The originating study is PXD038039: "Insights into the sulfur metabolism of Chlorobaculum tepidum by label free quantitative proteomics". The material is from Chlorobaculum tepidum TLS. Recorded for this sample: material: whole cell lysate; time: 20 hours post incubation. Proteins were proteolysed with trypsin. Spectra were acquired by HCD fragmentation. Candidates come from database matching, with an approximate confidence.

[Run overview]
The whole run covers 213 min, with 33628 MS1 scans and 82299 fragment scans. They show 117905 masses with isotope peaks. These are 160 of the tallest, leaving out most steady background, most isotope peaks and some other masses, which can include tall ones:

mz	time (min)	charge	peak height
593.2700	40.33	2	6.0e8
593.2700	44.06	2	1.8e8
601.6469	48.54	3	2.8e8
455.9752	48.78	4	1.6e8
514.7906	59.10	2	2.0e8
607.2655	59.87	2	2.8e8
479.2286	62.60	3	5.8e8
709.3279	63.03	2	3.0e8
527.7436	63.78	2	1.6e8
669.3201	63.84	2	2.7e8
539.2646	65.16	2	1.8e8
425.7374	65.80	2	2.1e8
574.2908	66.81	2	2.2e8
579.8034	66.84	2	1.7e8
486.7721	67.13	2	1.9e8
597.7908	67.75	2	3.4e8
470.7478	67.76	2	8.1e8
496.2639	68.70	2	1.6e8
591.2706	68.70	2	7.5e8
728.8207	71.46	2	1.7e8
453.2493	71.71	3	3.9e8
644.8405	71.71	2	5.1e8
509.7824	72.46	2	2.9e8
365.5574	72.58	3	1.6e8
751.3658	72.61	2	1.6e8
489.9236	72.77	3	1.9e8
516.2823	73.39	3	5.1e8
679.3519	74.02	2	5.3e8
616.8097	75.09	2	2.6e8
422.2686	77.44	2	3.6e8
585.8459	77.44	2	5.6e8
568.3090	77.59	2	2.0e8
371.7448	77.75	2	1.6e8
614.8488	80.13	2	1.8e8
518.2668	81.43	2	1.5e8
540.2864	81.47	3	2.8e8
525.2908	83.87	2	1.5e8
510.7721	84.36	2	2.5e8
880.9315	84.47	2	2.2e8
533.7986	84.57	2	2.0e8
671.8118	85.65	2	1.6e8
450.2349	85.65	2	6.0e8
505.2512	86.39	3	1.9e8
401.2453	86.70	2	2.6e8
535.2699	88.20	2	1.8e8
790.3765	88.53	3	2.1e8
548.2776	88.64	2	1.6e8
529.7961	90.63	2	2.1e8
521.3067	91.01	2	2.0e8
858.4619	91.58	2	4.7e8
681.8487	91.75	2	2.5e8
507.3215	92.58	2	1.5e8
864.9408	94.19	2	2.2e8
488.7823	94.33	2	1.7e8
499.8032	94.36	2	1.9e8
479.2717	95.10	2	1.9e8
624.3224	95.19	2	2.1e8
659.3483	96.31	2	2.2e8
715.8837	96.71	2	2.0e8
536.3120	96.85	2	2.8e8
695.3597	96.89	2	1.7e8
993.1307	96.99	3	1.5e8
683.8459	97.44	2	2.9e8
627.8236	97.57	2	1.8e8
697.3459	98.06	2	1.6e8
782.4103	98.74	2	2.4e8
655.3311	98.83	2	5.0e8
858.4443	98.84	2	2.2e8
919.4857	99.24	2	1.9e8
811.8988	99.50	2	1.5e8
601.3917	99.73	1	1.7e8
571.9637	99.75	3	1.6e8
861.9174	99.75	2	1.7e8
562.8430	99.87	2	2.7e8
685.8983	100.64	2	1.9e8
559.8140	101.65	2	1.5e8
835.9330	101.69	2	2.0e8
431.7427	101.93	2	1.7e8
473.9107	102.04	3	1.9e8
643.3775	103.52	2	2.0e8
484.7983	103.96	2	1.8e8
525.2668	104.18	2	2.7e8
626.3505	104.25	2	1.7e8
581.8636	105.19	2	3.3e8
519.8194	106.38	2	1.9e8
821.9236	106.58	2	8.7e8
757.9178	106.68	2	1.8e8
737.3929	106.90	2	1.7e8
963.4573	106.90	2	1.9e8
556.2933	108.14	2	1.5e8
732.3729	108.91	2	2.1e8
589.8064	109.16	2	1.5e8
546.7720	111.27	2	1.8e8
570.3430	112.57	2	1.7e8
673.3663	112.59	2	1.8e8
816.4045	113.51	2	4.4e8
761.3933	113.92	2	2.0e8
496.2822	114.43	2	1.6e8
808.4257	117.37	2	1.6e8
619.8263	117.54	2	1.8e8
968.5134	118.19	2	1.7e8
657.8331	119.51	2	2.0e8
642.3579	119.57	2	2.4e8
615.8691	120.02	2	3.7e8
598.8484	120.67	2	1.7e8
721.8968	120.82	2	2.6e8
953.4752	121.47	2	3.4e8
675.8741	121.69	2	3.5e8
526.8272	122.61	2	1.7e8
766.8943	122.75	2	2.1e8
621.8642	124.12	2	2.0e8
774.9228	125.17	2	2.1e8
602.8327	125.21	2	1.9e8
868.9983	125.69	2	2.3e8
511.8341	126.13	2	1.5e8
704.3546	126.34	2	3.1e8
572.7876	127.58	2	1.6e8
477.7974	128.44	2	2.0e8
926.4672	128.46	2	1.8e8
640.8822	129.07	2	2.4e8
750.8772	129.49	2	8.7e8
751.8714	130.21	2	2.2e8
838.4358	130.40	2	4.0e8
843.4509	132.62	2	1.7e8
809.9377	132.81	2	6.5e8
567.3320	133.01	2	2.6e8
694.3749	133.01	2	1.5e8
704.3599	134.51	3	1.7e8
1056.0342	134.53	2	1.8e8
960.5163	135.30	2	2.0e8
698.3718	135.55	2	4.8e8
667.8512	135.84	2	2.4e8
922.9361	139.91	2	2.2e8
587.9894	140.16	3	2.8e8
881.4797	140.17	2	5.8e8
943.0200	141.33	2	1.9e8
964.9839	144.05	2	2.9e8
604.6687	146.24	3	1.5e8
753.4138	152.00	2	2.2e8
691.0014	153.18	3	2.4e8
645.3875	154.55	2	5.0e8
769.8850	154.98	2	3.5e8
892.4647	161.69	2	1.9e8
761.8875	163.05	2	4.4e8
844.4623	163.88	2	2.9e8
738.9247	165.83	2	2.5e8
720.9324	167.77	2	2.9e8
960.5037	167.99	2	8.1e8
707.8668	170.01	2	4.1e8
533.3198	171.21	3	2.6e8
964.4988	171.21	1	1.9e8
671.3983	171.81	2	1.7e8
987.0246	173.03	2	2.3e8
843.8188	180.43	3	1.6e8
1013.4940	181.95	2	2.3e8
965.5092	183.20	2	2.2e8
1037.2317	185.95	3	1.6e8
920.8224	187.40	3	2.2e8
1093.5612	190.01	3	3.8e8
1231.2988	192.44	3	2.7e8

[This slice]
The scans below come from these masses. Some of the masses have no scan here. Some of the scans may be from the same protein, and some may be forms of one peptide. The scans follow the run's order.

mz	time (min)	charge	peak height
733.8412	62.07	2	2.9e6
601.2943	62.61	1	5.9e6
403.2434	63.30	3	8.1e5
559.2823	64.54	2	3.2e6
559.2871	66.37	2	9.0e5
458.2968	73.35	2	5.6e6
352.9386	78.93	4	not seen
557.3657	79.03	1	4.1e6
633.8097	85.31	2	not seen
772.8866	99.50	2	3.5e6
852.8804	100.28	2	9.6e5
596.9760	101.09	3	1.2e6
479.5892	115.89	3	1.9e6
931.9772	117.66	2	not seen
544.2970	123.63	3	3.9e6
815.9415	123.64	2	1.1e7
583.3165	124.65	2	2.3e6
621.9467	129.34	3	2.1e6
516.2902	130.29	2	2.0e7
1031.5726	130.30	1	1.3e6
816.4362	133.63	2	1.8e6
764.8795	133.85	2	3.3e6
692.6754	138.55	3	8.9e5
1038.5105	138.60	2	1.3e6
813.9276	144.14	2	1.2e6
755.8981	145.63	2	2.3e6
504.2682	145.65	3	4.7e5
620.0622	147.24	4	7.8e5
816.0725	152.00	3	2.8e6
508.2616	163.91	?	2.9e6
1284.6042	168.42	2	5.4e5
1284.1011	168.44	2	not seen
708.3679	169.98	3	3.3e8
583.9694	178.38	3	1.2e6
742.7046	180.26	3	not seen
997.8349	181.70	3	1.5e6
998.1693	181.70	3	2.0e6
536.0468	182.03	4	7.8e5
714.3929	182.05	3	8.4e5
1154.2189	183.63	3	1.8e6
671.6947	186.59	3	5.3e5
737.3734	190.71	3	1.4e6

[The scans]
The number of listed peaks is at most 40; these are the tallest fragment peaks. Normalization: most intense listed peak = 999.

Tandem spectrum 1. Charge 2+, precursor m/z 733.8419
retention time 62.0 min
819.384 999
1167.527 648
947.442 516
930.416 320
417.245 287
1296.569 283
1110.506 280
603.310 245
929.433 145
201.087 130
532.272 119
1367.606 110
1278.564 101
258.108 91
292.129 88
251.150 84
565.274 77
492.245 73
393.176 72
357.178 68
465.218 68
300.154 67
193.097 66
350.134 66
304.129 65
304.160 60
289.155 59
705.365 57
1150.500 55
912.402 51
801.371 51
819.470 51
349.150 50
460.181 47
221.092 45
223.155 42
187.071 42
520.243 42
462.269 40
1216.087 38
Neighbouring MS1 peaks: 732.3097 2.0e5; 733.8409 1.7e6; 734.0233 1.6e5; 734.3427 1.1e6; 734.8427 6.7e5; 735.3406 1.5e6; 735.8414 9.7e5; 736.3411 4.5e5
Candidates, best first:
1. VAEGYQSEADLER	confident
Fragment assignments:
| m/z | ion |
|---|---|
| 304.160 | y2 |
| 417.245 | y3 |
| 532.272 | y4 |
| 603.310 | y5 |
| 819.384 | y7 |
| 947.442 | y8 |
| 1110.506 | y9 |
| 1167.527 | y10 |
| 1296.569 | y11 |
| 1367.606 | y12 |
| 300.154 | b3 |
| 357.178 | b4 |
| 520.243 | b5 |
| 801.371 | y7-H2O |
| 929.433 | y8-H2O |
| 930.416 | y8-NH3 |
| 465.218 | y8-H2O 2+ |
| 1150.500 | y10-NH3 |
| 1278.564 | y11-H2O |
| 492.245 | a5 |
| 187.071 | internal EG |
| 193.097 | internal GY-CO |
| 201.087 | internal AE |
| 221.092 | internal GY |
| 258.108 | internal AEG |
| 292.129 | internal YQ |
| 349.150 | internal GYQ |
| 350.134 | internal EGY |

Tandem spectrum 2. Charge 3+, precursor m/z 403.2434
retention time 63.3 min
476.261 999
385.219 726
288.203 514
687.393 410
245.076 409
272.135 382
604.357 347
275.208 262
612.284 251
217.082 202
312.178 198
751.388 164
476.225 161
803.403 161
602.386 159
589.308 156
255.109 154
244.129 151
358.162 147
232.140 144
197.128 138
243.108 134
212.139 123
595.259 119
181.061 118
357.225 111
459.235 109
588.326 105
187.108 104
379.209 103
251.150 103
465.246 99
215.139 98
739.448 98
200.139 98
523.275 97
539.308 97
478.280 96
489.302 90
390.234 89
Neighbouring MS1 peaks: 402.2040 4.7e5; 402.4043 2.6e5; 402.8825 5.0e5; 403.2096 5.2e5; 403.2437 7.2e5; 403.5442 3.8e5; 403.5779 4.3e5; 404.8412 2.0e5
Candidates, best first:
1. IQNIHLVDKK	probable
Fragment assignments:
| m/z | ion |
|---|---|
| 275.208 | y2 |
| 390.234 | y3 |
| 489.302 | y4 |
| 602.386 | y5 |
| 739.448 | y6 |
| 187.108 | y3-NH3 2+ |
| 539.308 | y9-NH3 2+ |
| 588.326 | b5-H2O |
| 589.308 | b5-NH3 |
Likely also present: VDEIM(+15.99)KPGFR, charge 3, m/z 403.21; its peaks: y3 379.209, y4 476.261, y5 604.357, y6 751.388

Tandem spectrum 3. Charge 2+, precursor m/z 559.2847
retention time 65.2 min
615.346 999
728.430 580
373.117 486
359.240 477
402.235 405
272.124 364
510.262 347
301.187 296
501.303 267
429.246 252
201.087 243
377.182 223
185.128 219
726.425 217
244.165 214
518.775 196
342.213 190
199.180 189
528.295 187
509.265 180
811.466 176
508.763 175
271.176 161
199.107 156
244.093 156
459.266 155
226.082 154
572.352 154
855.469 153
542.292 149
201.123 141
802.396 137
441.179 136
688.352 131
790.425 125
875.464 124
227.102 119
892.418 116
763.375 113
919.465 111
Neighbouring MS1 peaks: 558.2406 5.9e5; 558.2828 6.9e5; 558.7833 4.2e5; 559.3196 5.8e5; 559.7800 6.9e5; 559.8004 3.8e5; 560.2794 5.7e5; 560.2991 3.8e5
Candidates, best first:
1. TPEAM(+15.99)LANVR	probable
Fragment assignments:
| m/z | ion |
|---|---|
| 459.266 | y4 |
| 572.352 | y5 |
| 790.425 | y7 |
| 919.465 | y8 |
| 508.763 | y9 2+ |
| 199.107 | b2 |
| 726.425 | y7-CH4SO |
| 855.469 | y8-CH4SO |
| 509.265 | y9 2+ iso1 |
Likely also present: ENM(+15.99)INVTGPK, charge 2, m/z 559.78; its peaks: b2 244.093, y2 244.165, y3 301.187, y4 402.235, y5 501.303, y6 615.346, y7 728.430, y8 875.464

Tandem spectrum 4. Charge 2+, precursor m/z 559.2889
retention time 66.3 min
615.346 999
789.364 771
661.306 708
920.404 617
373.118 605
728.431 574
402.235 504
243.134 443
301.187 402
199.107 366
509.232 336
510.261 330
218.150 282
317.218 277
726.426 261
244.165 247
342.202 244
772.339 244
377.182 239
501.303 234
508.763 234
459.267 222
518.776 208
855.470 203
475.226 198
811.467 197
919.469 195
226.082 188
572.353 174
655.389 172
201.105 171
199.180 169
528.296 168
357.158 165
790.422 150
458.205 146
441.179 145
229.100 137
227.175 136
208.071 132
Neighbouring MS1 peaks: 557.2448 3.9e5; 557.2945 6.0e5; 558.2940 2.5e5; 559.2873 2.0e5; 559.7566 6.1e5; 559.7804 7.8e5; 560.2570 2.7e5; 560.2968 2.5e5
Same precursor as scan 3. Shared peaks include scan 3's b2, y4, y5, y7, y8 and y9 2+.
Candidates, best first:
1. TPEAM(+15.99)LANVR	probable
Fragment assignments:
| m/z | ion |
|---|---|
| 459.267 | y4 |
| 572.353 | y5 |
| 790.422 | y7 |
| 919.469 | y8 |
| 508.763 | y9 2+ |
| 199.107 | b2 |
| 655.389 | y6-CH4SO |
| 726.426 | y7-CH4SO |
| 855.470 | y8-CH4SO |
Likely also present: ENM(+15.99)INVTGPK, charge 2, m/z 559.78; its peaks: y2 244.165, y3 301.187, y4 402.235, y5 501.303, y6 615.346, y7 728.431

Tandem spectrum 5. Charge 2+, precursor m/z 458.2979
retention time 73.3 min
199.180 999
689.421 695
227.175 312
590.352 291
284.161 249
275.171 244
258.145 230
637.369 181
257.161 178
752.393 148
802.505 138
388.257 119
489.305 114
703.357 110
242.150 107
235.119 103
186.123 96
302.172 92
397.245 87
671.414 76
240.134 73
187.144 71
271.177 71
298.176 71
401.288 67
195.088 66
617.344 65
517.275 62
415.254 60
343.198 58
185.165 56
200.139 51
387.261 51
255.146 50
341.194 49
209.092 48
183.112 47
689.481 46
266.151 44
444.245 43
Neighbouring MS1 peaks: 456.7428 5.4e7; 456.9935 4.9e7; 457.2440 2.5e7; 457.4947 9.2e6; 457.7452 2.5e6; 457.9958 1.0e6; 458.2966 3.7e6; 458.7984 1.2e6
Candidates, best first:
1. IIVTTIQK	confident
Fragment assignments:
| m/z | ion |
|---|---|
| 275.171 | y2 |
| 388.257 | y3 |
| 489.305 | y4 |
| 590.352 | y5 |
| 689.421 | y6 |
| 802.505 | y7 |
| 227.175 | b2 |
| 257.161 | y2-H2O |
| 258.145 | y2-NH3 |
| 671.414 | y6-H2O |
| 199.180 | a2 |
| 242.150 | internal IQ |
| 284.161 | internal VTT-H2O |
| 302.172 | internal VTT |
| 343.198 | internal TIQ |
| 415.254 | internal IVTT |
| 444.245 | internal TTIQ |

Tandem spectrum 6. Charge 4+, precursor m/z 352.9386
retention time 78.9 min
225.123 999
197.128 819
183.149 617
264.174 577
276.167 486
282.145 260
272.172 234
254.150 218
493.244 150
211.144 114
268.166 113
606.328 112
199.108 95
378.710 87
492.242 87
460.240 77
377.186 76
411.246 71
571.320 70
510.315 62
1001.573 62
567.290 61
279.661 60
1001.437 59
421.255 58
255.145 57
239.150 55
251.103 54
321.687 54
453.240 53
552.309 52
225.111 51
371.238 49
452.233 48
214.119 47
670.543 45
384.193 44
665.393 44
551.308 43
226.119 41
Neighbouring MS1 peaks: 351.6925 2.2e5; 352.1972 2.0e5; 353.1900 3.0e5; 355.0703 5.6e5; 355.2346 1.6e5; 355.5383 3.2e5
Candidates, best first:
1. FKVDYNDVRPR	confident
Fragment assignments:
| m/z | ion |
|---|---|
| 272.172 | y2 |
| 264.174 | y4 2+ |
| 321.687 | y5 2+ |
| 378.710 | y6 2+ |
| 460.240 | y7 2+ |
| 567.290 | y9 2+ |
| 276.167 | b2 |
| 384.193 | b6 2+ |
| 255.145 | y2-NH3 |
| 411.246 | y3-NH3 |
| 510.315 | y4-NH3 |

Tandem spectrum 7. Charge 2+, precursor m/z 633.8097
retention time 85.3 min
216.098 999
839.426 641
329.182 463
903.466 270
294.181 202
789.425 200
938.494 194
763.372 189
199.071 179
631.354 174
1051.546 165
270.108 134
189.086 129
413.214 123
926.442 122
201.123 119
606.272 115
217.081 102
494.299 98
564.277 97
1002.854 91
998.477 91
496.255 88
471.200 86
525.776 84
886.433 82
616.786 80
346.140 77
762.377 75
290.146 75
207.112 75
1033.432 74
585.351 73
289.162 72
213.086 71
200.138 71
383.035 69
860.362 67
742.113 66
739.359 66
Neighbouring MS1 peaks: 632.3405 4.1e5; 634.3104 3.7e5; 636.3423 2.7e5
Candidates, best first:
1. ESFNSAHSLFK	confident
Fragment assignments:
| m/z | ion |
|---|---|
| 294.181 | y2 |
| 494.299 | y4 |
| 631.354 | y5 |
| 789.425 | y7 |
| 903.466 | y8 |
| 525.776 | y9 2+ |
| 217.081 | b2 |
| 860.362 | b8 |
| 886.433 | y8-NH3 |
| 199.071 | b2-H2O |
| 346.140 | b3-H2O |
| 189.086 | a2 |

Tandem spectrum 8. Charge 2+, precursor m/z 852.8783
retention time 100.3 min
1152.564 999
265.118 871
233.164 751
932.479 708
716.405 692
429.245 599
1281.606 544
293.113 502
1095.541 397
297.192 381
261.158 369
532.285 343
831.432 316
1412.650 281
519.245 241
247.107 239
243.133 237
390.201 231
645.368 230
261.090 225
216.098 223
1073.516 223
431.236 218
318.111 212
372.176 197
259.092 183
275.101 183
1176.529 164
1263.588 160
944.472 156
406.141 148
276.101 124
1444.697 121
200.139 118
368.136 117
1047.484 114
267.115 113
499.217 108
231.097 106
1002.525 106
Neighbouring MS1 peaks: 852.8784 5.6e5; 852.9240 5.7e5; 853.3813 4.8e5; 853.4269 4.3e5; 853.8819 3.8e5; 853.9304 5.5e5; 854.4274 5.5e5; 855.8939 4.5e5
Candidates, best first:
1. EYMEGYTDALTGQAR	confident
Fragment assignments:
| m/z | ion |
|---|---|
| 431.236 | y4 |
| 532.285 | y5 |
| 645.368 | y6 |
| 716.405 | y7 |
| 831.432 | y8 |
| 932.479 | y9 |
| 1095.541 | y10 |
| 1152.564 | y11 |
| 1281.606 | y12 |
| 1412.650 | y13 |
| 293.113 | b2 |
| 1263.588 | y12-H2O |
| 275.101 | b2-H2O |
| 406.141 | b3-H2O |
| 265.118 | a2 |
| 261.090 | internal ME |
| 318.111 | internal MEG |
Likely also present: FIEEIETAASANPAKN, charge 2, m/z 852.93; its peaks: b2 261.158, b3 390.201, y4 429.245, b4 519.245, y11 1073.516, b14 1444.697

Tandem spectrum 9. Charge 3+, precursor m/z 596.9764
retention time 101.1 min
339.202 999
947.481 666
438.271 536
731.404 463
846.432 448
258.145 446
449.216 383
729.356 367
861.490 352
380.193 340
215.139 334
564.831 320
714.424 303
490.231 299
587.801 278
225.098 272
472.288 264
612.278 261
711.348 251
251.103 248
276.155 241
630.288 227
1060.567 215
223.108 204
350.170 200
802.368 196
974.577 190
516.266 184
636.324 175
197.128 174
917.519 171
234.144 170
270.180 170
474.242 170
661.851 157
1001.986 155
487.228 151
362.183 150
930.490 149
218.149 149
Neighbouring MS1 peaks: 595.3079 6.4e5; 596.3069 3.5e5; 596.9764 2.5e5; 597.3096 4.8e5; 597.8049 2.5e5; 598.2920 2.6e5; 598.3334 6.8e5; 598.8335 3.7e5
Candidates, best first:
1. ELHSYVITDAIRDEK	confident
Fragment assignments:
| m/z | ion |
|---|---|
| 276.155 | y2 |
| 731.404 | y6 |
| 846.432 | y7 |
| 947.481 | y8 |
| 474.242 | y8 2+ |
| 1060.567 | y9 |
| 661.851 | y11 2+ |
| 516.266 | y13 3+ |
| 380.193 | b3 |
| 630.288 | b5 |
| 729.356 | b6 |
| 258.145 | y2-H2O |
| 362.183 | b3-H2O |
| 449.216 | b4-H2O |
| 612.278 | b5-H2O |
| 711.348 | b6-H2O |
| 215.139 | a2 |
| 223.108 | internal SY-CO |
| 225.098 | internal HS |
| 251.103 | internal SY |
| 350.170 | internal SYV |
| 487.228 | internal HSYV |

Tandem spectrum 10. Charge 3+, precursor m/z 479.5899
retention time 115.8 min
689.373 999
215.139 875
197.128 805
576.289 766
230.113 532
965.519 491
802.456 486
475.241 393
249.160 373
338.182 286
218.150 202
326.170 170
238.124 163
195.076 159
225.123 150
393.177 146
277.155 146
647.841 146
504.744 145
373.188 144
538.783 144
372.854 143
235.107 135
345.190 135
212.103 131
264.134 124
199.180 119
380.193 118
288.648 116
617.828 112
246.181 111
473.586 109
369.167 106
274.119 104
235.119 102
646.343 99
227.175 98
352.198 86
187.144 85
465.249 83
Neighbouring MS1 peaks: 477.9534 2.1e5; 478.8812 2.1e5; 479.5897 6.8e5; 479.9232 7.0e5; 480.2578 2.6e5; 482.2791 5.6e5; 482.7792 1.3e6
Candidates, best first:
1. EITQYILTHYR	confident
Fragment assignments:
| m/z | ion |
|---|---|
| 338.182 | y2 |
| 475.241 | y3 |
| 238.124 | y3 2+ |
| 576.289 | y4 |
| 288.648 | y4 2+ |
| 689.373 | y5 |
| 345.190 | y5 2+ |
| 802.456 | y6 |
| 965.519 | y7 |
| 538.783 | y8-NH3 2+ |
| 225.123 | b2-H2O |
| 326.170 | b3-H2O |
| 215.139 | a2 |
| 473.586 | precursor-H2O 3+ |
| 199.180 | internal IL-CO |
| 212.103 | internal TQ-H2O |
| 227.175 | internal IL |
| 230.113 | internal TQ |
| 249.160 | internal YI-CO |
| 277.155 | internal YI |
| 352.198 | internal LTH |
| 393.177 | internal TQY |

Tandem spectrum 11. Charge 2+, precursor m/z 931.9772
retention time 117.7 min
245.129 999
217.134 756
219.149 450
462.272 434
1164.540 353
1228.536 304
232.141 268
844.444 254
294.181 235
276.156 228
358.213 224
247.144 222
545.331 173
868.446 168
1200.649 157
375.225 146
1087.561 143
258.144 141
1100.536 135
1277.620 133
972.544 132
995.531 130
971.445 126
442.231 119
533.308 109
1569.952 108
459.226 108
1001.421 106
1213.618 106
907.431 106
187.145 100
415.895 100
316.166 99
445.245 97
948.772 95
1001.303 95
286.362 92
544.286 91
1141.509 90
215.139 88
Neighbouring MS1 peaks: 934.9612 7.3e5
Candidates, best first:
1. FVETWLDKPSDGIVEK	confident
Fragment assignments:
| m/z | ion |
|---|---|
| 276.156 | y2 |
| 375.225 | y3 |
| 545.331 | y5 |
| 844.444 | y8 |
| 972.544 | y9 |
| 1087.561 | y10 |
| 544.286 | y10 2+ |
| 1200.649 | y11 |
| 247.144 | b2 |
| 258.144 | y2-H2O |
| 459.226 | b4-H2O |
| 219.149 | a2 |

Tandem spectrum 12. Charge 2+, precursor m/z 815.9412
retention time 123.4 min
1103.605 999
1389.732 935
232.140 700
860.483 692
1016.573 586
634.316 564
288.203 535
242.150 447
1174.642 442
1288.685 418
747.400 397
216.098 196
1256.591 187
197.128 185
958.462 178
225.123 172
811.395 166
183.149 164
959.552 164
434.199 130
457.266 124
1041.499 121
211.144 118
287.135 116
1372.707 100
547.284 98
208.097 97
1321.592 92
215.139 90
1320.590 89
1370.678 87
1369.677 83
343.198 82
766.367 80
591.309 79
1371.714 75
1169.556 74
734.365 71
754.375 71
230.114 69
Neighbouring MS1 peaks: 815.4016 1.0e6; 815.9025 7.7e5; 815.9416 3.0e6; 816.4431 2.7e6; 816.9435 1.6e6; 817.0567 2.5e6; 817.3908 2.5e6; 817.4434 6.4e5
Candidates, best first:
1. LQTNASGVLISLSDGR	confident
Fragment assignments:
| m/z | ion |
|---|---|
| 232.140 | y2 |
| 434.199 | y4 |
| 547.284 | y5 |
| 634.316 | y6 |
| 747.400 | y7 |
| 860.483 | y8 |
| 959.552 | y9 |
| 1016.573 | y10 |
| 1103.605 | y11 |
| 1174.642 | y12 |
| 1288.685 | y13 |
| 1389.732 | y14 |
| 242.150 | b2 |
| 343.198 | b3 |
| 1371.714 | y14-H2O |
| 1372.707 | y14-NH3 |
| 225.123 | b2-NH3 |
| 754.375 | b8-NH3 |
| 216.098 | internal TN |
| 230.114 | internal QT |
| 287.135 | internal TNA |
Likely also present: VPLSQM(+15.99)FGYSTDLR, charge 2, m/z 815.40; its peaks: b2 197.128, y2 288.203, y5 591.309, y7 811.395, y8 958.462, y11 1320.590

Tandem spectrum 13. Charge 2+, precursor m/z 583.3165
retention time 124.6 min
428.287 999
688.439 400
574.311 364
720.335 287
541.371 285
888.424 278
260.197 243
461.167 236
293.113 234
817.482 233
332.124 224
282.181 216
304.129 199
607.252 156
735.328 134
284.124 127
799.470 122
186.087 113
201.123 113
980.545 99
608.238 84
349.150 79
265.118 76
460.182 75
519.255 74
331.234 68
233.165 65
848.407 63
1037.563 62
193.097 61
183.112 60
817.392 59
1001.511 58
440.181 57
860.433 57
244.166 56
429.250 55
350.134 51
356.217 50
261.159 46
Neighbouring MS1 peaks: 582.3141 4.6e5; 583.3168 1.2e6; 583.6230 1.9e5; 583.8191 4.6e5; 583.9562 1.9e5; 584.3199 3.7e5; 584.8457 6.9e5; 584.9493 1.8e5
Candidates, best first:
1. QGYEFLPAIK	confident
Fragment assignments:
| m/z | ion |
|---|---|
| 260.197 | y2 |
| 331.234 | y3 |
| 428.287 | y4 |
| 541.371 | y5 |
| 688.439 | y6 |
| 817.482 | y7 |
| 980.545 | y8 |
| 1037.563 | y9 |
| 186.087 | b2 |
| 349.150 | b3 |
| 799.470 | y7-H2O |
| 332.124 | b3-NH3 |
| 460.182 | b4-H2O |
| 461.167 | b4-NH3 |
| 607.252 | b5-H2O |
| 608.238 | b5-NH3 |
| 720.335 | b6-H2O |
| 817.392 | b7-H2O |
| 888.424 | b8-H2O |
| 1001.511 | b9-H2O |
| 574.311 | precursor-H2O 2+ |
| 233.165 | internal FL-CO |
| 261.159 | internal FL |
| 265.118 | internal YE-CO |
| 282.181 | internal LPA |
| 293.113 | internal YE |
| 350.134 | internal GYE |
| 429.250 | internal FLPA |
| 440.181 | internal YEF |

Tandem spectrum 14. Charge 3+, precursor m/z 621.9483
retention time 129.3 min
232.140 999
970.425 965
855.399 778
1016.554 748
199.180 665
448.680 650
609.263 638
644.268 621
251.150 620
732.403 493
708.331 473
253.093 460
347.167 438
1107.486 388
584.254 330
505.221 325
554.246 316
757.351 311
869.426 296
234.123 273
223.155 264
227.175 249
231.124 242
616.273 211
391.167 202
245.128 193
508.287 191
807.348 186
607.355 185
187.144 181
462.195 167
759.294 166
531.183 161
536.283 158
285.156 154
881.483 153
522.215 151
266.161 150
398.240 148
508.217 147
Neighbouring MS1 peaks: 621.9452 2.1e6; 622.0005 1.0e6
Candidates, best first:
1. IHDDYIHDFVFDDGR	confident
Fragment assignments:
| m/z | ion |
|---|---|
| 232.140 | y2 |
| 347.167 | y3 |
| 462.195 | y4 |
| 609.263 | y5 |
| 708.331 | y6 |
| 855.399 | y7 |
| 970.425 | y8 |
| 1107.486 | y9 |
| 554.246 | y9 2+ |
| 807.348 | y13 2+ |
| 584.254 | y14 3+ |
| 251.150 | b2 |
| 644.268 | b5 |
| 757.351 | b6 |
| 505.221 | b8 2+ |
| 223.155 | a2 |
| 616.273 | precursor-NH3 3+ |
| 253.093 | internal HD |
| 531.183 | internal HDDY |

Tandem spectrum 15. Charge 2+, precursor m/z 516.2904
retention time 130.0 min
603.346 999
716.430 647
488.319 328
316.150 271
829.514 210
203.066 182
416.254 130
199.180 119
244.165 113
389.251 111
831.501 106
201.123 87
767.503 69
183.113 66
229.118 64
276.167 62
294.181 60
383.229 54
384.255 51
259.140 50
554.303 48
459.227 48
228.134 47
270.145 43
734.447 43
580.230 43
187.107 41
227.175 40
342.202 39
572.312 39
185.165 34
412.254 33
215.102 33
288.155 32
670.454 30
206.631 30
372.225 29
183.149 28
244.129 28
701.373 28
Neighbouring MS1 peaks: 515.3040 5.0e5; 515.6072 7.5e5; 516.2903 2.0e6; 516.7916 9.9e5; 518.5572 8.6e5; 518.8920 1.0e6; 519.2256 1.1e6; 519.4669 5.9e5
Candidates, best first:
1. SDLIDVLTR	confident
Fragment assignments:
| m/z | ion |
|---|---|
| 276.167 | y2 |
| 389.251 | y3 |
| 488.319 | y4 |
| 603.346 | y5 |
| 716.430 | y6 |
| 829.514 | y7 |
| 203.066 | b2 |
| 316.150 | b3 |
| 259.140 | y2-NH3 |
| 372.225 | y3-NH3 |
| 288.155 | a3 |
| 187.107 | internal DV-CO |
| 199.180 | internal LI-CO |
| 201.123 | internal DL-CO |
| 215.102 | internal DV |
| 227.175 | internal LI |
| 229.118 | internal DL |
| 342.202 | internal DLI |

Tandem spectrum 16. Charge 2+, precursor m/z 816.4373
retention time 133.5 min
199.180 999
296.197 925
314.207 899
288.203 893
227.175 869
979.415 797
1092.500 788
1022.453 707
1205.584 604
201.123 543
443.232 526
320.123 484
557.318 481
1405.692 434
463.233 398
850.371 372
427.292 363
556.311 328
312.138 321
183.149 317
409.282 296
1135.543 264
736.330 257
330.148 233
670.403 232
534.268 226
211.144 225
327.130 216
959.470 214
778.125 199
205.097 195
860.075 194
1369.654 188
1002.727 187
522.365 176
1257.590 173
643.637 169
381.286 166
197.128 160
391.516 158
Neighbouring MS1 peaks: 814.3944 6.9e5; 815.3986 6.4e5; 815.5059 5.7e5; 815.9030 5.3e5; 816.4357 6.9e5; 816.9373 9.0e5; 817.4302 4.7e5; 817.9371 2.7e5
Candidates, best first:
1. ILSILIENDSAMNAK	confident
Fragment assignments:
| m/z | ion |
|---|---|
| 463.233 | y4 |
| 534.268 | y5 |
| 736.330 | y7 |
| 850.371 | y8 |
| 979.415 | y9 |
| 1092.500 | y10 |
| 1205.584 | y11 |
| 1405.692 | y13 |
| 227.175 | b2 |
| 314.207 | b3 |
| 427.292 | b4 |
| 201.123 | y2-NH3 |
| 296.197 | b3-H2O |
| 409.282 | b4-H2O |
| 522.365 | b5-H2O |
| 199.180 | a2 |

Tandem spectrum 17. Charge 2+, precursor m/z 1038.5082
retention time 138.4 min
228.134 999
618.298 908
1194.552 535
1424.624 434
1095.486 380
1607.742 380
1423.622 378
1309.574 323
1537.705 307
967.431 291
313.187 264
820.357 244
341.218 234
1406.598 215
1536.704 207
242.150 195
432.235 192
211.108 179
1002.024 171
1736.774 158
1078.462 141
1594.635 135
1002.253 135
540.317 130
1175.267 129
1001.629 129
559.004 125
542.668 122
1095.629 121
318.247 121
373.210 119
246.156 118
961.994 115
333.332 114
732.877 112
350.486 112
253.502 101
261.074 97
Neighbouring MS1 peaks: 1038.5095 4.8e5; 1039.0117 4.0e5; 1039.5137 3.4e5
Candidates, best first:
1. VQLQALNDVQFSDGEWAR	confident
Fragment assignments:
| m/z | ion |
|---|---|
| 246.156 | y2 |
| 432.235 | y3 |
| 618.298 | y5 |
| 820.357 | y7 |
| 967.431 | y8 |
| 1095.486 | y9 |
| 1194.552 | y10 |
| 1309.574 | y11 |
| 1423.622 | y12 |
| 1536.704 | y13 |
| 1607.742 | y14 |
| 228.134 | b2 |
| 341.218 | b3 |
| 540.317 | b5 |
| 1078.462 | y9-NH3 |
| 1406.598 | y12-NH3 |
| 211.108 | b2-NH3 |
| 242.150 | internal QL |
| 313.187 | internal LQA |
| 1424.624 | y12 iso1 |
| 1537.705 | y13 iso1 |

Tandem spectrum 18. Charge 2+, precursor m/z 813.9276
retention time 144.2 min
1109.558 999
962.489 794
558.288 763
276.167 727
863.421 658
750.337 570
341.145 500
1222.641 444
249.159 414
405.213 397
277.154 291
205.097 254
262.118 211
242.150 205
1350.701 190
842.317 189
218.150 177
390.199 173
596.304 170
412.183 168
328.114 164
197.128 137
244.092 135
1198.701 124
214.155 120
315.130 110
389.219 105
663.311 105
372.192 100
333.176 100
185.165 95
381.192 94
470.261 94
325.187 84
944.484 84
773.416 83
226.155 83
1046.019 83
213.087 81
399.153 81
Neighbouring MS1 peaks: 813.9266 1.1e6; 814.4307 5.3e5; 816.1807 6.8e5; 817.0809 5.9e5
Candidates, best first:
1. YLQLFVISNGTDTR	confident
Fragment assignments:
| m/z | ion |
|---|---|
| 276.167 | y2 |
| 663.311 | y6 |
| 750.337 | y7 |
| 863.421 | y8 |
| 962.489 | y9 |
| 1109.558 | y10 |
| 1222.641 | y11 |
| 1350.701 | y12 |
| 277.154 | b2 |
| 405.213 | b3 |
| 944.484 | y9-H2O |
| 249.159 | a2 |
| 214.155 | internal LQ-CO |
| 242.150 | internal LQ |
| 389.219 | internal QLF |

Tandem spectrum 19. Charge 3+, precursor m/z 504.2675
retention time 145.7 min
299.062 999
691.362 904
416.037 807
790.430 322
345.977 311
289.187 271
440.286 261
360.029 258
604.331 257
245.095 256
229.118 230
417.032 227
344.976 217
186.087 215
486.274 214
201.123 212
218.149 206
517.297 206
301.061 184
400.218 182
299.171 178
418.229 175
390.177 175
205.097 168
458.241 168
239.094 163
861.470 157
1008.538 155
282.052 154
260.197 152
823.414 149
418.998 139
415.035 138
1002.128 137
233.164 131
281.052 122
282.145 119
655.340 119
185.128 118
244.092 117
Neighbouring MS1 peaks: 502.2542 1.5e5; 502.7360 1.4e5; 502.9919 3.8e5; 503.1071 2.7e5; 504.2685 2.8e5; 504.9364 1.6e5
Candidates, best first:
1. GFNALFAVSSVEAAK	confident
Fragment assignments:
| m/z | ion |
|---|---|
| 218.149 | y2 |
| 289.187 | y3 |
| 418.229 | y4 |
| 517.297 | y5 |
| 604.331 | y6 |
| 691.362 | y7 |
| 790.430 | y8 |
| 861.470 | y9 |
| 1008.538 | y10 |
| 205.097 | b2 |
| 390.177 | b4 |
| 201.123 | y2-NH3 |
| 400.218 | y4-H2O |
| 299.171 | internal NAL |

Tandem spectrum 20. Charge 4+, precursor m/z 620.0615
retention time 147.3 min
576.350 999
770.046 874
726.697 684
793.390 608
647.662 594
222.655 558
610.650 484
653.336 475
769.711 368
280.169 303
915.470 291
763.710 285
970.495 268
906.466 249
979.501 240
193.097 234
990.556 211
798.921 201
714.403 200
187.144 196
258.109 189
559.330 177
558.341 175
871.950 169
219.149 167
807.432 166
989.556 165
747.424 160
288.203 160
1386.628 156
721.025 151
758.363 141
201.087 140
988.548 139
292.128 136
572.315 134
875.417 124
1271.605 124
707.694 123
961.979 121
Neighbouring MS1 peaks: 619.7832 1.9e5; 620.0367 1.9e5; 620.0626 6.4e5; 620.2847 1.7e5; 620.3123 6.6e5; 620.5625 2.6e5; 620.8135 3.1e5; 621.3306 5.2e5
Candidates, best first:
1. VAEGYQSEADLERELIDDLRR	confident
Fragment assignments:
| m/z | ion |
|---|---|
| 222.655 | y3 2+ |
| 559.330 | y4 |
| 280.169 | y4 2+ |
| 714.403 | y11 2+ |
| 807.432 | y13 2+ |
| 871.950 | y14 2+ |
| 915.470 | y15 2+ |
| 610.650 | y15 3+ |
| 979.501 | y16 2+ |
| 653.336 | y16 3+ |
| 707.694 | y17 3+ |
| 726.697 | y18 3+ |
| 769.711 | y19 3+ |
| 793.390 | y20 3+ |
| 798.921 | y13-NH3 2+ |
| 906.466 | y15-H2O 2+ |
| 970.495 | y16-H2O 2+ |
| 201.087 | internal AE |
| 258.109 | internal AEG |
| 292.128 | internal YQ |
| 770.046 | y19 3+ iso1 |

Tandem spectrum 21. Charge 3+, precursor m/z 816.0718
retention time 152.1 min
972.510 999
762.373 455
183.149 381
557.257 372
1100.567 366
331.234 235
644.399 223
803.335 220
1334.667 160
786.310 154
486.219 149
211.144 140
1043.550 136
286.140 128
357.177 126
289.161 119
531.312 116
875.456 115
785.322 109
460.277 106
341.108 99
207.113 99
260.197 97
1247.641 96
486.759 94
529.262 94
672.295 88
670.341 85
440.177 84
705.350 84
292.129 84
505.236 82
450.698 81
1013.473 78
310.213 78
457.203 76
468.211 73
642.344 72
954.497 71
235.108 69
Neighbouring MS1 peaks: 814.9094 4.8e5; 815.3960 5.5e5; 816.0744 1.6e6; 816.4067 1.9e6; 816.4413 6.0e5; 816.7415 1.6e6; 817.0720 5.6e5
Candidates, best first:
1. QNDVSQMPIVSFGAPIGSISENR	confident
Fragment assignments:
| m/z | ion |
|---|---|
| 289.161 | y2 |
| 505.236 | y4 |
| 705.350 | y6 |
| 762.373 | y7 |
| 875.456 | y8 |
| 972.510 | y9 |
| 486.759 | y9 2+ |
| 1043.550 | y10 |
| 1100.567 | y11 |
| 1247.641 | y12 |
| 1334.667 | y13 |
| 457.203 | b4 |
| 672.295 | b6 |
| 803.335 | b7 |
| 1013.473 | b9 |
| 954.497 | y9-H2O |
| 341.108 | b3-NH3 |
| 440.177 | b4-NH3 |
| 785.322 | b7-H2O |
| 786.310 | b7-NH3 |
| 183.149 | internal PI-CO |
| 207.113 | internal SF-CO |
| 211.144 | internal PI |
| 235.108 | internal SF |
| 292.129 | internal SFG |
| 310.213 | internal PIV |

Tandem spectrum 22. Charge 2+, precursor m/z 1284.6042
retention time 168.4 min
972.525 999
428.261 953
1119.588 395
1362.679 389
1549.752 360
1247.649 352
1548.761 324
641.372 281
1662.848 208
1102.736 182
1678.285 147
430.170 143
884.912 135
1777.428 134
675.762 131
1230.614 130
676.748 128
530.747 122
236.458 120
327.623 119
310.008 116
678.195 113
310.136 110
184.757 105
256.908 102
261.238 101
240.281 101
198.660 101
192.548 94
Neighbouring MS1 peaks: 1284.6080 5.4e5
Candidates, best first:
1. EGNFSGGEQLWDQFPSFGGVPVGR via the M+1 peak	probable
Fragment assignments:
| m/z | ion |
|---|---|
| 428.261 | y4 |
| 641.372 | y7 |
| 972.525 | y10 |
| 1119.588 | y11 |
| 1247.649 | y12 |
| 1362.679 | y13 |
| 1548.761 | y14 |
| 430.170 | b4-H2O |
| 1549.752 | y14 iso1 |

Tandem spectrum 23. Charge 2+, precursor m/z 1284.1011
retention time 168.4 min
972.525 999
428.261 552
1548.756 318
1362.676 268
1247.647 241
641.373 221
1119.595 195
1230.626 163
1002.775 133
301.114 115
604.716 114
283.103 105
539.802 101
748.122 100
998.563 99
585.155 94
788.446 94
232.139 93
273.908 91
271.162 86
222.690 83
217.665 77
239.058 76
Candidates, best first:
1. EGNFSGGEQLWDQFPSFGGVPVGR	probable
Fragment assignments:
| m/z | ion |
|---|---|
| 232.139 | y2 |
| 428.261 | y4 |
| 641.373 | y7 |
| 788.446 | y8 |
| 972.525 | y10 |
| 1119.595 | y11 |
| 1247.647 | y12 |
| 1362.676 | y13 |
| 1548.756 | y14 |
| 301.114 | b3 |
| 1230.626 | y12-NH3 |
| 283.103 | b3-H2O |

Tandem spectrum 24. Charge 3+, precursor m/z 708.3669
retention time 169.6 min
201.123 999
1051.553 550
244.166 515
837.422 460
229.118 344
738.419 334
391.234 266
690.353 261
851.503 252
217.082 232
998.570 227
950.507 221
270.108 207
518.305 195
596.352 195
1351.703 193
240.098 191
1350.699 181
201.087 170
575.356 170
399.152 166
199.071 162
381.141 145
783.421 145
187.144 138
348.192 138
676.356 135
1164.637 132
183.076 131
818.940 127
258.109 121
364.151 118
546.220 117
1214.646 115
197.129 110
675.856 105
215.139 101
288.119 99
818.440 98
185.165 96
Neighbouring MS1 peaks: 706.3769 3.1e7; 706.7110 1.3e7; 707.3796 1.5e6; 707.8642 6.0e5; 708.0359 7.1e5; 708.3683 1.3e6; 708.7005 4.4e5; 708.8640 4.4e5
Candidates, best first:
1. DLEQATIDAITLFGDKNTR via the M+2 peak	confident
Fragment assignments:
| m/z | ion |
|---|---|
| 518.305 | y4 |
| 690.353 | y6 |
| 837.422 | y7 |
| 950.507 | y8 |
| 1051.553 | y9 |
| 1164.637 | y10 |
| 1350.699 | y12 |
| 675.856 | y12 2+ |
| 818.440 | y15 2+ |
| 229.118 | b2 |
| 201.123 | a2 |
| 187.144 | internal TI-CO |
| 197.129 | internal TI-H2O |
| 215.139 | internal TI |
| 240.098 | internal EQ-H2O |
| 258.109 | internal EQ |
| 676.356 | y12 2+ iso1 |
| 818.940 | y15 2+ iso1 |
| 1351.703 | y12 iso1 |

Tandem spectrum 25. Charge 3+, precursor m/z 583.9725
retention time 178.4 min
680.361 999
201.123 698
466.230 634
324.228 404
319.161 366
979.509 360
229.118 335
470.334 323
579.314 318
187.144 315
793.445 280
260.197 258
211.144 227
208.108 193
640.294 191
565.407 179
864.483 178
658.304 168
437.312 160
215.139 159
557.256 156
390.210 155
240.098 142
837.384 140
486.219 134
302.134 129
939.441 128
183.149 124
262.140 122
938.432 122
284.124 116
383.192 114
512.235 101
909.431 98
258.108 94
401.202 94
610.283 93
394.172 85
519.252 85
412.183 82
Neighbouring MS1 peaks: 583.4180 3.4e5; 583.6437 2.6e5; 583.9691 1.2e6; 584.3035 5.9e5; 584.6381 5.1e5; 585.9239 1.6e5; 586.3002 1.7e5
Candidates, best first:
1. DLEQATIDAITLFGDK	probable
Fragment assignments:
| m/z | ion |
|---|---|
| 262.140 | y2 |
| 319.161 | y3 |
| 466.230 | y4 |
| 579.314 | y5 |
| 680.361 | y6 |
| 793.445 | y7 |
| 864.483 | y8 |
| 979.509 | y9 |
| 229.118 | b2 |
| 486.219 | b4 |
| 557.256 | b5 |
| 658.304 | b6 |
| 302.134 | y3-NH3 |
| 640.294 | b6-H2O |
| 939.441 | b9-H2O |
| 201.123 | a2 |
| 187.144 | internal TI-CO |
| 215.139 | internal TI |
| 240.098 | internal EQ-H2O |
| 258.108 | internal EQ |
| 401.202 | internal ATID |

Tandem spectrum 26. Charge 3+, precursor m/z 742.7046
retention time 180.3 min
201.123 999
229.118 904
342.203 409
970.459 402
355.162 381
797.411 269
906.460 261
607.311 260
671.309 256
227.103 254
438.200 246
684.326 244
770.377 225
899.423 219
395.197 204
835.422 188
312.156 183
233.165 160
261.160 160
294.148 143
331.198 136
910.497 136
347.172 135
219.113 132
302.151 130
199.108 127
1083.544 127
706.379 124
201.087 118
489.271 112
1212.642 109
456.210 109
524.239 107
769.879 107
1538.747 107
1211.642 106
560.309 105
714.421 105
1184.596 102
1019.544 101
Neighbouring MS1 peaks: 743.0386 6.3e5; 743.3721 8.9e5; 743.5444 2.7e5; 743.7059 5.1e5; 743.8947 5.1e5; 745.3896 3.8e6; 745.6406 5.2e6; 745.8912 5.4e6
Candidates, best first:
1. DLIFAQPEQTLAEVFETM(+15.99)K	confident
Fragment assignments:
| m/z | ion |
|---|---|
| 294.148 | y2 |
| 395.197 | y3 |
| 524.239 | y4 |
| 671.309 | y5 |
| 770.377 | y6 |
| 899.423 | y7 |
| 970.459 | y8 |
| 1083.544 | y9 |
| 1184.596 | y10 |
| 1538.747 | y13 |
| 769.879 | y13 2+ |
| 229.118 | b2 |
| 342.203 | b3 |
| 489.271 | b4 |
| 560.309 | b5 |
| 331.198 | y3-CH4SO |
| 607.311 | y5-CH4SO |
| 706.379 | y6-CH4SO |
| 835.422 | y7-CH4SO |
| 906.460 | y8-CH4SO |
| 1019.544 | y9-CH4SO |
| 201.123 | a2 |
| 199.108 | internal PE-CO |
| 201.087 | internal AE |
| 219.113 | internal FA |
| 227.103 | internal PE |
| 233.165 | internal IF-CO |
| 261.160 | internal IF |
| 347.172 | internal FAQ |
| 355.162 | internal QPE |
| 456.210 | internal PEQT |

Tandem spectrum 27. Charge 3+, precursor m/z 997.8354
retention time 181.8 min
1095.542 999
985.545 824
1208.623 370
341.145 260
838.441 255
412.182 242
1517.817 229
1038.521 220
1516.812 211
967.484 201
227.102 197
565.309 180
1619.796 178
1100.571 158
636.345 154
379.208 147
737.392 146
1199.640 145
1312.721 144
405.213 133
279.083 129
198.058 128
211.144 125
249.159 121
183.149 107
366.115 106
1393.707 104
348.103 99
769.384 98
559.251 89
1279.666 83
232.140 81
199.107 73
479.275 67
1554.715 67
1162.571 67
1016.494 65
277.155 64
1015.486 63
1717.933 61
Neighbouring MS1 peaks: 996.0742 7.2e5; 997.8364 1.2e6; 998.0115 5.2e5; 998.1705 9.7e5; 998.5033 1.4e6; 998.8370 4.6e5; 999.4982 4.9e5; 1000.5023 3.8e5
Candidates, best first:
1. YLQFGFTGTPIFPENALGAETTASVFGR	confident
Fragment assignments:
| m/z | ion |
|---|---|
| 232.140 | y2 |
| 379.208 | y3 |
| 565.309 | y5 |
| 636.345 | y6 |
| 737.392 | y7 |
| 838.441 | y8 |
| 967.484 | y9 |
| 1038.521 | y10 |
| 1095.542 | y11 |
| 1208.623 | y12 |
| 1279.666 | y13 |
| 1393.707 | y14 |
| 1619.796 | y16 |
| 277.155 | b2 |
| 405.213 | b3 |
| 1015.486 | b9 |
| 249.159 | a2 |
| 183.149 | internal PI-CO |
| 199.107 | internal TP |
| 211.144 | internal PI |
| 227.102 | internal PE |
| 341.145 | internal PEN |
| 412.182 | internal PENA |
| 1016.494 | b9 iso1 |
Likely also present: M(+15.99)MSIGFLVDPETALIWR, charge 2, m/z 998.01; its peaks: b2 279.083, b3 366.115, y8 985.545, y9 1100.571, y10 1199.640, y11 1312.721, y13 1516.812

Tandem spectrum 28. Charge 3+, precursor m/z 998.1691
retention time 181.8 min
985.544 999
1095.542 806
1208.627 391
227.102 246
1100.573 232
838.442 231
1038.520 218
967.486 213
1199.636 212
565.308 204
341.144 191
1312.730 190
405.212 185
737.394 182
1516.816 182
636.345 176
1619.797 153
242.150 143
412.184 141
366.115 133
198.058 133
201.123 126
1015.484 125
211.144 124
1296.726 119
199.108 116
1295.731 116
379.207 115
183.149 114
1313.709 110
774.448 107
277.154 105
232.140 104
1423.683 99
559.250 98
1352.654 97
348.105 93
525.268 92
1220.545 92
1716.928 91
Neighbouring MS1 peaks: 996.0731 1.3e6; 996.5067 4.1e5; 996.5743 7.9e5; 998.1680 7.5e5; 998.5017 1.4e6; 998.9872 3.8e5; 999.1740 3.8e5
Candidates, best first:
1. YLQFGFTGTPIFPENALGAETTASVFGR via the M+1 peak	confident
Fragment assignments:
| m/z | ion |
|---|---|
| 232.140 | y2 |
| 379.207 | y3 |
| 565.308 | y5 |
| 636.345 | y6 |
| 737.394 | y7 |
| 838.442 | y8 |
| 967.486 | y9 |
| 1038.520 | y10 |
| 1095.542 | y11 |
| 1208.627 | y12 |
| 1619.797 | y16 |
| 277.154 | b2 |
| 405.212 | b3 |
| 1015.484 | b9 |
| 183.149 | internal PI-CO |
| 199.108 | internal TP |
| 211.144 | internal PI |
| 227.102 | internal PE |
| 242.150 | internal LQ |
| 341.144 | internal PEN |
| 412.184 | internal PENA |
| 525.268 | internal PENAL |

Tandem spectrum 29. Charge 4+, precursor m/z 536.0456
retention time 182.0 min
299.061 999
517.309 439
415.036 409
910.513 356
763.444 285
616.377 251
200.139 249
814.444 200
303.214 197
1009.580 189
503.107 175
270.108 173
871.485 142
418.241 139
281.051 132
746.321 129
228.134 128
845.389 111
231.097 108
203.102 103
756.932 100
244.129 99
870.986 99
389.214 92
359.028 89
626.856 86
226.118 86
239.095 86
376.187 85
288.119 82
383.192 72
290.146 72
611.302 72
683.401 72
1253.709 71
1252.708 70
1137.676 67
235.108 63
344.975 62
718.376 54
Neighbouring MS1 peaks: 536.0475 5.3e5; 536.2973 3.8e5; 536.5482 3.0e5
Candidates, best first:
1. LGTELDFIDKVFFVVDRK	confident
Fragment assignments:
| m/z | ion |
|---|---|
| 303.214 | y2 |
| 418.241 | y3 |
| 517.309 | y4 |
| 616.377 | y5 |
| 763.444 | y6 |
| 910.513 | y7 |
| 1009.580 | y8 |
| 1137.676 | y9 |
| 1252.708 | y10 |
| 626.856 | y10 2+ |
| 683.401 | y11 2+ |
| 756.932 | y12 2+ |
| 814.444 | y13 2+ |
| 870.986 | y14 2+ |
| 383.192 | b4-H2O |
| 611.302 | b6-H2O |
| 203.102 | internal TE-CO |
| 231.097 | internal TE |
| 244.129 | internal DK |
| 270.108 | internal GTE-H2O |
| 288.119 | internal GTE |
| 376.187 | internal LDF |
| 871.485 | y14 2+ iso1 |
| 1253.709 | y10 iso1 |

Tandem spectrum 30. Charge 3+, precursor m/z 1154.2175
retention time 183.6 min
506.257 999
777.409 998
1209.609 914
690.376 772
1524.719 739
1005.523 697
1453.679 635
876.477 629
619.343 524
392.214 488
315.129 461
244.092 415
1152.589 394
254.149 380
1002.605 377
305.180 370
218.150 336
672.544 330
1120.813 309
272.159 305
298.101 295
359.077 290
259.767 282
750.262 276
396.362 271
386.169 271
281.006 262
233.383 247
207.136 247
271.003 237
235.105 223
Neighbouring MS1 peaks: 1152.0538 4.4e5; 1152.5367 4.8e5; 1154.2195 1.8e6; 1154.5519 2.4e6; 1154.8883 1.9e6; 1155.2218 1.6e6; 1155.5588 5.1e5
Candidates, best first:
1. VATIFSYAANEAQDAVGDIADEGFEVSALNSSAK	probable
Fragment assignments:
| m/z | ion |
|---|---|
| 218.150 | y2 |
| 305.180 | y3 |
| 392.214 | y4 |
| 506.257 | y5 |
| 690.376 | y7 |
| 777.409 | y8 |
| 876.477 | y9 |
| 1005.523 | y10 |
| 1152.589 | y11 |
| 1209.609 | y12 |
| 1453.679 | y14 |
| 1524.719 | y15 |
| 272.159 | b3 |
| 619.343 | b6 |
| 254.149 | b3-H2O |
| 235.105 | internal FS |
| 244.092 | internal NE |
| 315.129 | internal ANE |
| 386.169 | internal AANE |

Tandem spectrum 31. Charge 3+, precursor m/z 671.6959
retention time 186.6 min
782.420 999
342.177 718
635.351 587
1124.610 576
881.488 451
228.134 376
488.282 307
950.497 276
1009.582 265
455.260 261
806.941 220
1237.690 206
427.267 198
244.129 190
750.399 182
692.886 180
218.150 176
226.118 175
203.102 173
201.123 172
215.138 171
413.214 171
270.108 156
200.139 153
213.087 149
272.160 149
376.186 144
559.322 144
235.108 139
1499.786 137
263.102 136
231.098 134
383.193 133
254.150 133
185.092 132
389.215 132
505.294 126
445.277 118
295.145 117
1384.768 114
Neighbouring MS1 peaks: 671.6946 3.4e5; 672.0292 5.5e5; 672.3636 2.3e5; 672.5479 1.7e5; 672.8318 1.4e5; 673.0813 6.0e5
Relative to scan 29, the neutral mass is about 128.09 Da lighter. Shifted by that mass: that scan's y4 to 389.215 (y3 here), y5 to 488.282 (y4 here), y6 to 635.351 (y5 here), y7 to 782.420 (y6 here), y8 to 881.488 (y7 here).
Candidates, best first:
1. LGTELDFIDKVFFVVDR	confident
Fragment assignments:
| m/z | ion |
|---|---|
| 389.215 | y3 |
| 488.282 | y4 |
| 635.351 | y5 |
| 782.420 | y6 |
| 881.488 | y7 |
| 1009.582 | y8 |
| 505.294 | y8 2+ |
| 1124.610 | y9 |
| 1237.690 | y10 |
| 1384.768 | y11 |
| 692.886 | y11 2+ |
| 1499.786 | y12 |
| 750.399 | y12 2+ |
| 806.941 | y13 2+ |
| 950.497 | y16 2+ |
| 272.160 | b3 |
| 254.150 | b3-H2O |
| 383.193 | b4-H2O |
| 203.102 | internal TE-CO |
| 213.087 | internal TE-H2O |
| 231.098 | internal TE |
| 235.108 | internal DF-CO |
| 244.129 | internal DK |
| 263.102 | internal DF |
| 295.145 | internal FF |
| 376.186 | internal LDF |

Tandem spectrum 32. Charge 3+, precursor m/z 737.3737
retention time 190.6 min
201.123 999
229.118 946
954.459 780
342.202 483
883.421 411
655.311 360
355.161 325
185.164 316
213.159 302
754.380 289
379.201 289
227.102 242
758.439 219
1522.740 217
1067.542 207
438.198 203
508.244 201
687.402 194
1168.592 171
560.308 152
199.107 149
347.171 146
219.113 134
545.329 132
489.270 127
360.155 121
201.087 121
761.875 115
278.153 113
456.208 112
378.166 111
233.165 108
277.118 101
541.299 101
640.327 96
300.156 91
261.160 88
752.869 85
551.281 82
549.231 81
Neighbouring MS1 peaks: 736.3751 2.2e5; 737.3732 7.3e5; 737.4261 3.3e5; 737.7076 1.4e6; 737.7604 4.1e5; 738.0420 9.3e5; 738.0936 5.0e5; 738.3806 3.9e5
Against scan 26, this peptide measures about 15.99 Da lighter. The peaks in common include that scan's b2, b3, b4 and b5. Moved by the same mass: scan 26's y2 to 278.153, y3 to 379.201, y4 to 508.244, y5 to 655.311, y6 to 754.380.
Candidates, best first:
1. DLIFAQPEQTLAEVFETMK	confident
Fragment assignments:
| m/z | ion |
|---|---|
| 278.153 | y2 |
| 379.201 | y3 |
| 508.244 | y4 |
| 655.311 | y5 |
| 754.380 | y6 |
| 883.421 | y7 |
| 954.459 | y8 |
| 1067.542 | y9 |
| 1168.592 | y10 |
| 1522.740 | y13 |
| 761.875 | y13 2+ |
| 229.118 | b2 |
| 342.202 | b3 |
| 489.270 | b4 |
| 560.308 | b5 |
| 752.869 | y13-H2O 2+ |
| 201.123 | a2 |
| 199.107 | internal PE-CO |
| 201.087 | internal AE |
| 219.113 | internal FA |
| 227.102 | internal PE |
| 233.165 | internal IF-CO |
| 261.160 | internal IF |
| 277.118 | internal FE |
| 300.156 | internal AEV |
| 347.171 | internal FAQ |
| 355.161 | internal QPE |
| 360.155 | internal FET-H2O |
| 378.166 | internal FET |
| 456.208 | internal PEQT |
| 640.327 | internal PEQTLA |

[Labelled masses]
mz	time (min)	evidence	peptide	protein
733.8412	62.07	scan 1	VAEGYQSEADLER	hsdR
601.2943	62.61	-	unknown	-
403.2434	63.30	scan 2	IQNIHLVDKK	hsdR
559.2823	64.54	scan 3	TPEAM(+15.99)LANVR	hsdR
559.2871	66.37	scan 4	TPEAM(+15.99)LANVR	hsdR
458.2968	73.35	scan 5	IIVTTIQK	hsdR
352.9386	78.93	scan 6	FKVDYNDVRPR	hsdR
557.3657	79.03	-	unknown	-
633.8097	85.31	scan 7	ESFNSAHSLFK	hsdR
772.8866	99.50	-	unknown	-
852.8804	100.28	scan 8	EYMEGYTDALTGQAR	hsdR
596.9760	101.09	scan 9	ELHSYVITDAIRDEK	hsdR
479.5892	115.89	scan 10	EITQYILTHYR	hsdR
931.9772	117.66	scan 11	FVETWLDKPSDGIVEK	hsdR
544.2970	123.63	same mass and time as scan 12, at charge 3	LQTNASGVLISLSDGR	Cysteine synthase/cystathionine beta-synthase family protein (Q8KB68)
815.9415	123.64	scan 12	LQTNASGVLISLSDGR	Cysteine synthase/cystathionine beta-synthase family protein (Q8KB68)
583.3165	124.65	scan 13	QGYEFLPAIK	hsdR
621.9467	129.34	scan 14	IHDDYIHDFVFDDGR	hsdR
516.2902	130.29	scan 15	SDLIDVLTR	Cysteine synthase/cystathionine beta-synthase family protein (Q8KB68)
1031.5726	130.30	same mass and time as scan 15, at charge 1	SDLIDVLTR	Cysteine synthase/cystathionine beta-synthase family protein (Q8KB68)
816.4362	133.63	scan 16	ILSILIENDSAMNAK	Cysteine synthase/cystathionine beta-synthase family protein (Q8KB68)
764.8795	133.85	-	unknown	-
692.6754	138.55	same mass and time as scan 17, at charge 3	VQLQALNDVQFSDGEWAR	hsdR
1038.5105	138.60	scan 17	VQLQALNDVQFSDGEWAR	hsdR
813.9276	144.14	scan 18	YLQLFVISNGTDTR	hsdR
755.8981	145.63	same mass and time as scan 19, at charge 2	GFNALFAVSSVEAAK	hsdR
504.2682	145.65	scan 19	GFNALFAVSSVEAAK	hsdR
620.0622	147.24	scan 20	VAEGYQSEADLERELIDDLRR	hsdR
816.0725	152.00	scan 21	QNDVSQMPIVSFGAPIGSISENR	Cysteine synthase/cystathionine beta-synthase family protein (Q8KB68)
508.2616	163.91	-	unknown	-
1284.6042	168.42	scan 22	EGNFSGGEQLWDQFPSFGGVPVGR via the M+1 peak	hsdR
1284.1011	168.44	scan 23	EGNFSGGEQLWDQFPSFGGVPVGR	hsdR
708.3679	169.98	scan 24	DLEQATIDAITLFGDKNTR via the M+2 peak	hsdR
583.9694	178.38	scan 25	DLEQATIDAITLFGDK	hsdR
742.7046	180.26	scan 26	DLIFAQPEQTLAEVFETM(+15.99)K	Cysteine synthase/cystathionine beta-synthase family protein (Q8KB68)
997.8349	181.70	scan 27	YLQFGFTGTPIFPENALGAETTASVFGR	hsdR
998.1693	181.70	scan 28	YLQFGFTGTPIFPENALGAETTASVFGR via the M+1 peak	hsdR
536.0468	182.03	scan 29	LGTELDFIDKVFFVVDRK	hsdR
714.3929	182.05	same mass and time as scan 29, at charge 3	LGTELDFIDKVFFVVDRK	hsdR
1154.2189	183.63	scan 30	VATIFSYAANEAQDAVGDIADEGFEVSALNSSAK	hsdR
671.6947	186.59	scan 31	LGTELDFIDKVFFVVDR	hsdR
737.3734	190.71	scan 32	DLIFAQPEQTLAEVFETMK	Cysteine synthase/cystathionine beta-synthase family protein (Q8KB68)

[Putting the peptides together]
- Scans 1, 2, 3, 4, 5, 6, 7, 8, 9, 10, 11, 13, 14, 17, 18, 19, 20, 22, 23, 24, 25, 27, 28, 29, 30 and 31: 23 peptides of Type I restriction enzyme endonuclease subunit (hsdR, Q8KBB1). These scans cover residues 29-103, 107-131, 157-180, 222-246, 359-376, 414-421, 465-507, 511-521, 551-561, 573-587, 606-639, 748-766 and 776-790 of its 1079 residues.
- Scans 12, 15, 16, 21, 26 and 32: 5 peptides of Cysteine synthase/cystathionine beta-synthase family protein (CT1921, Q8KB68). These scans cover residues 344-400, 425-440 and 447-455 of its 456 residues.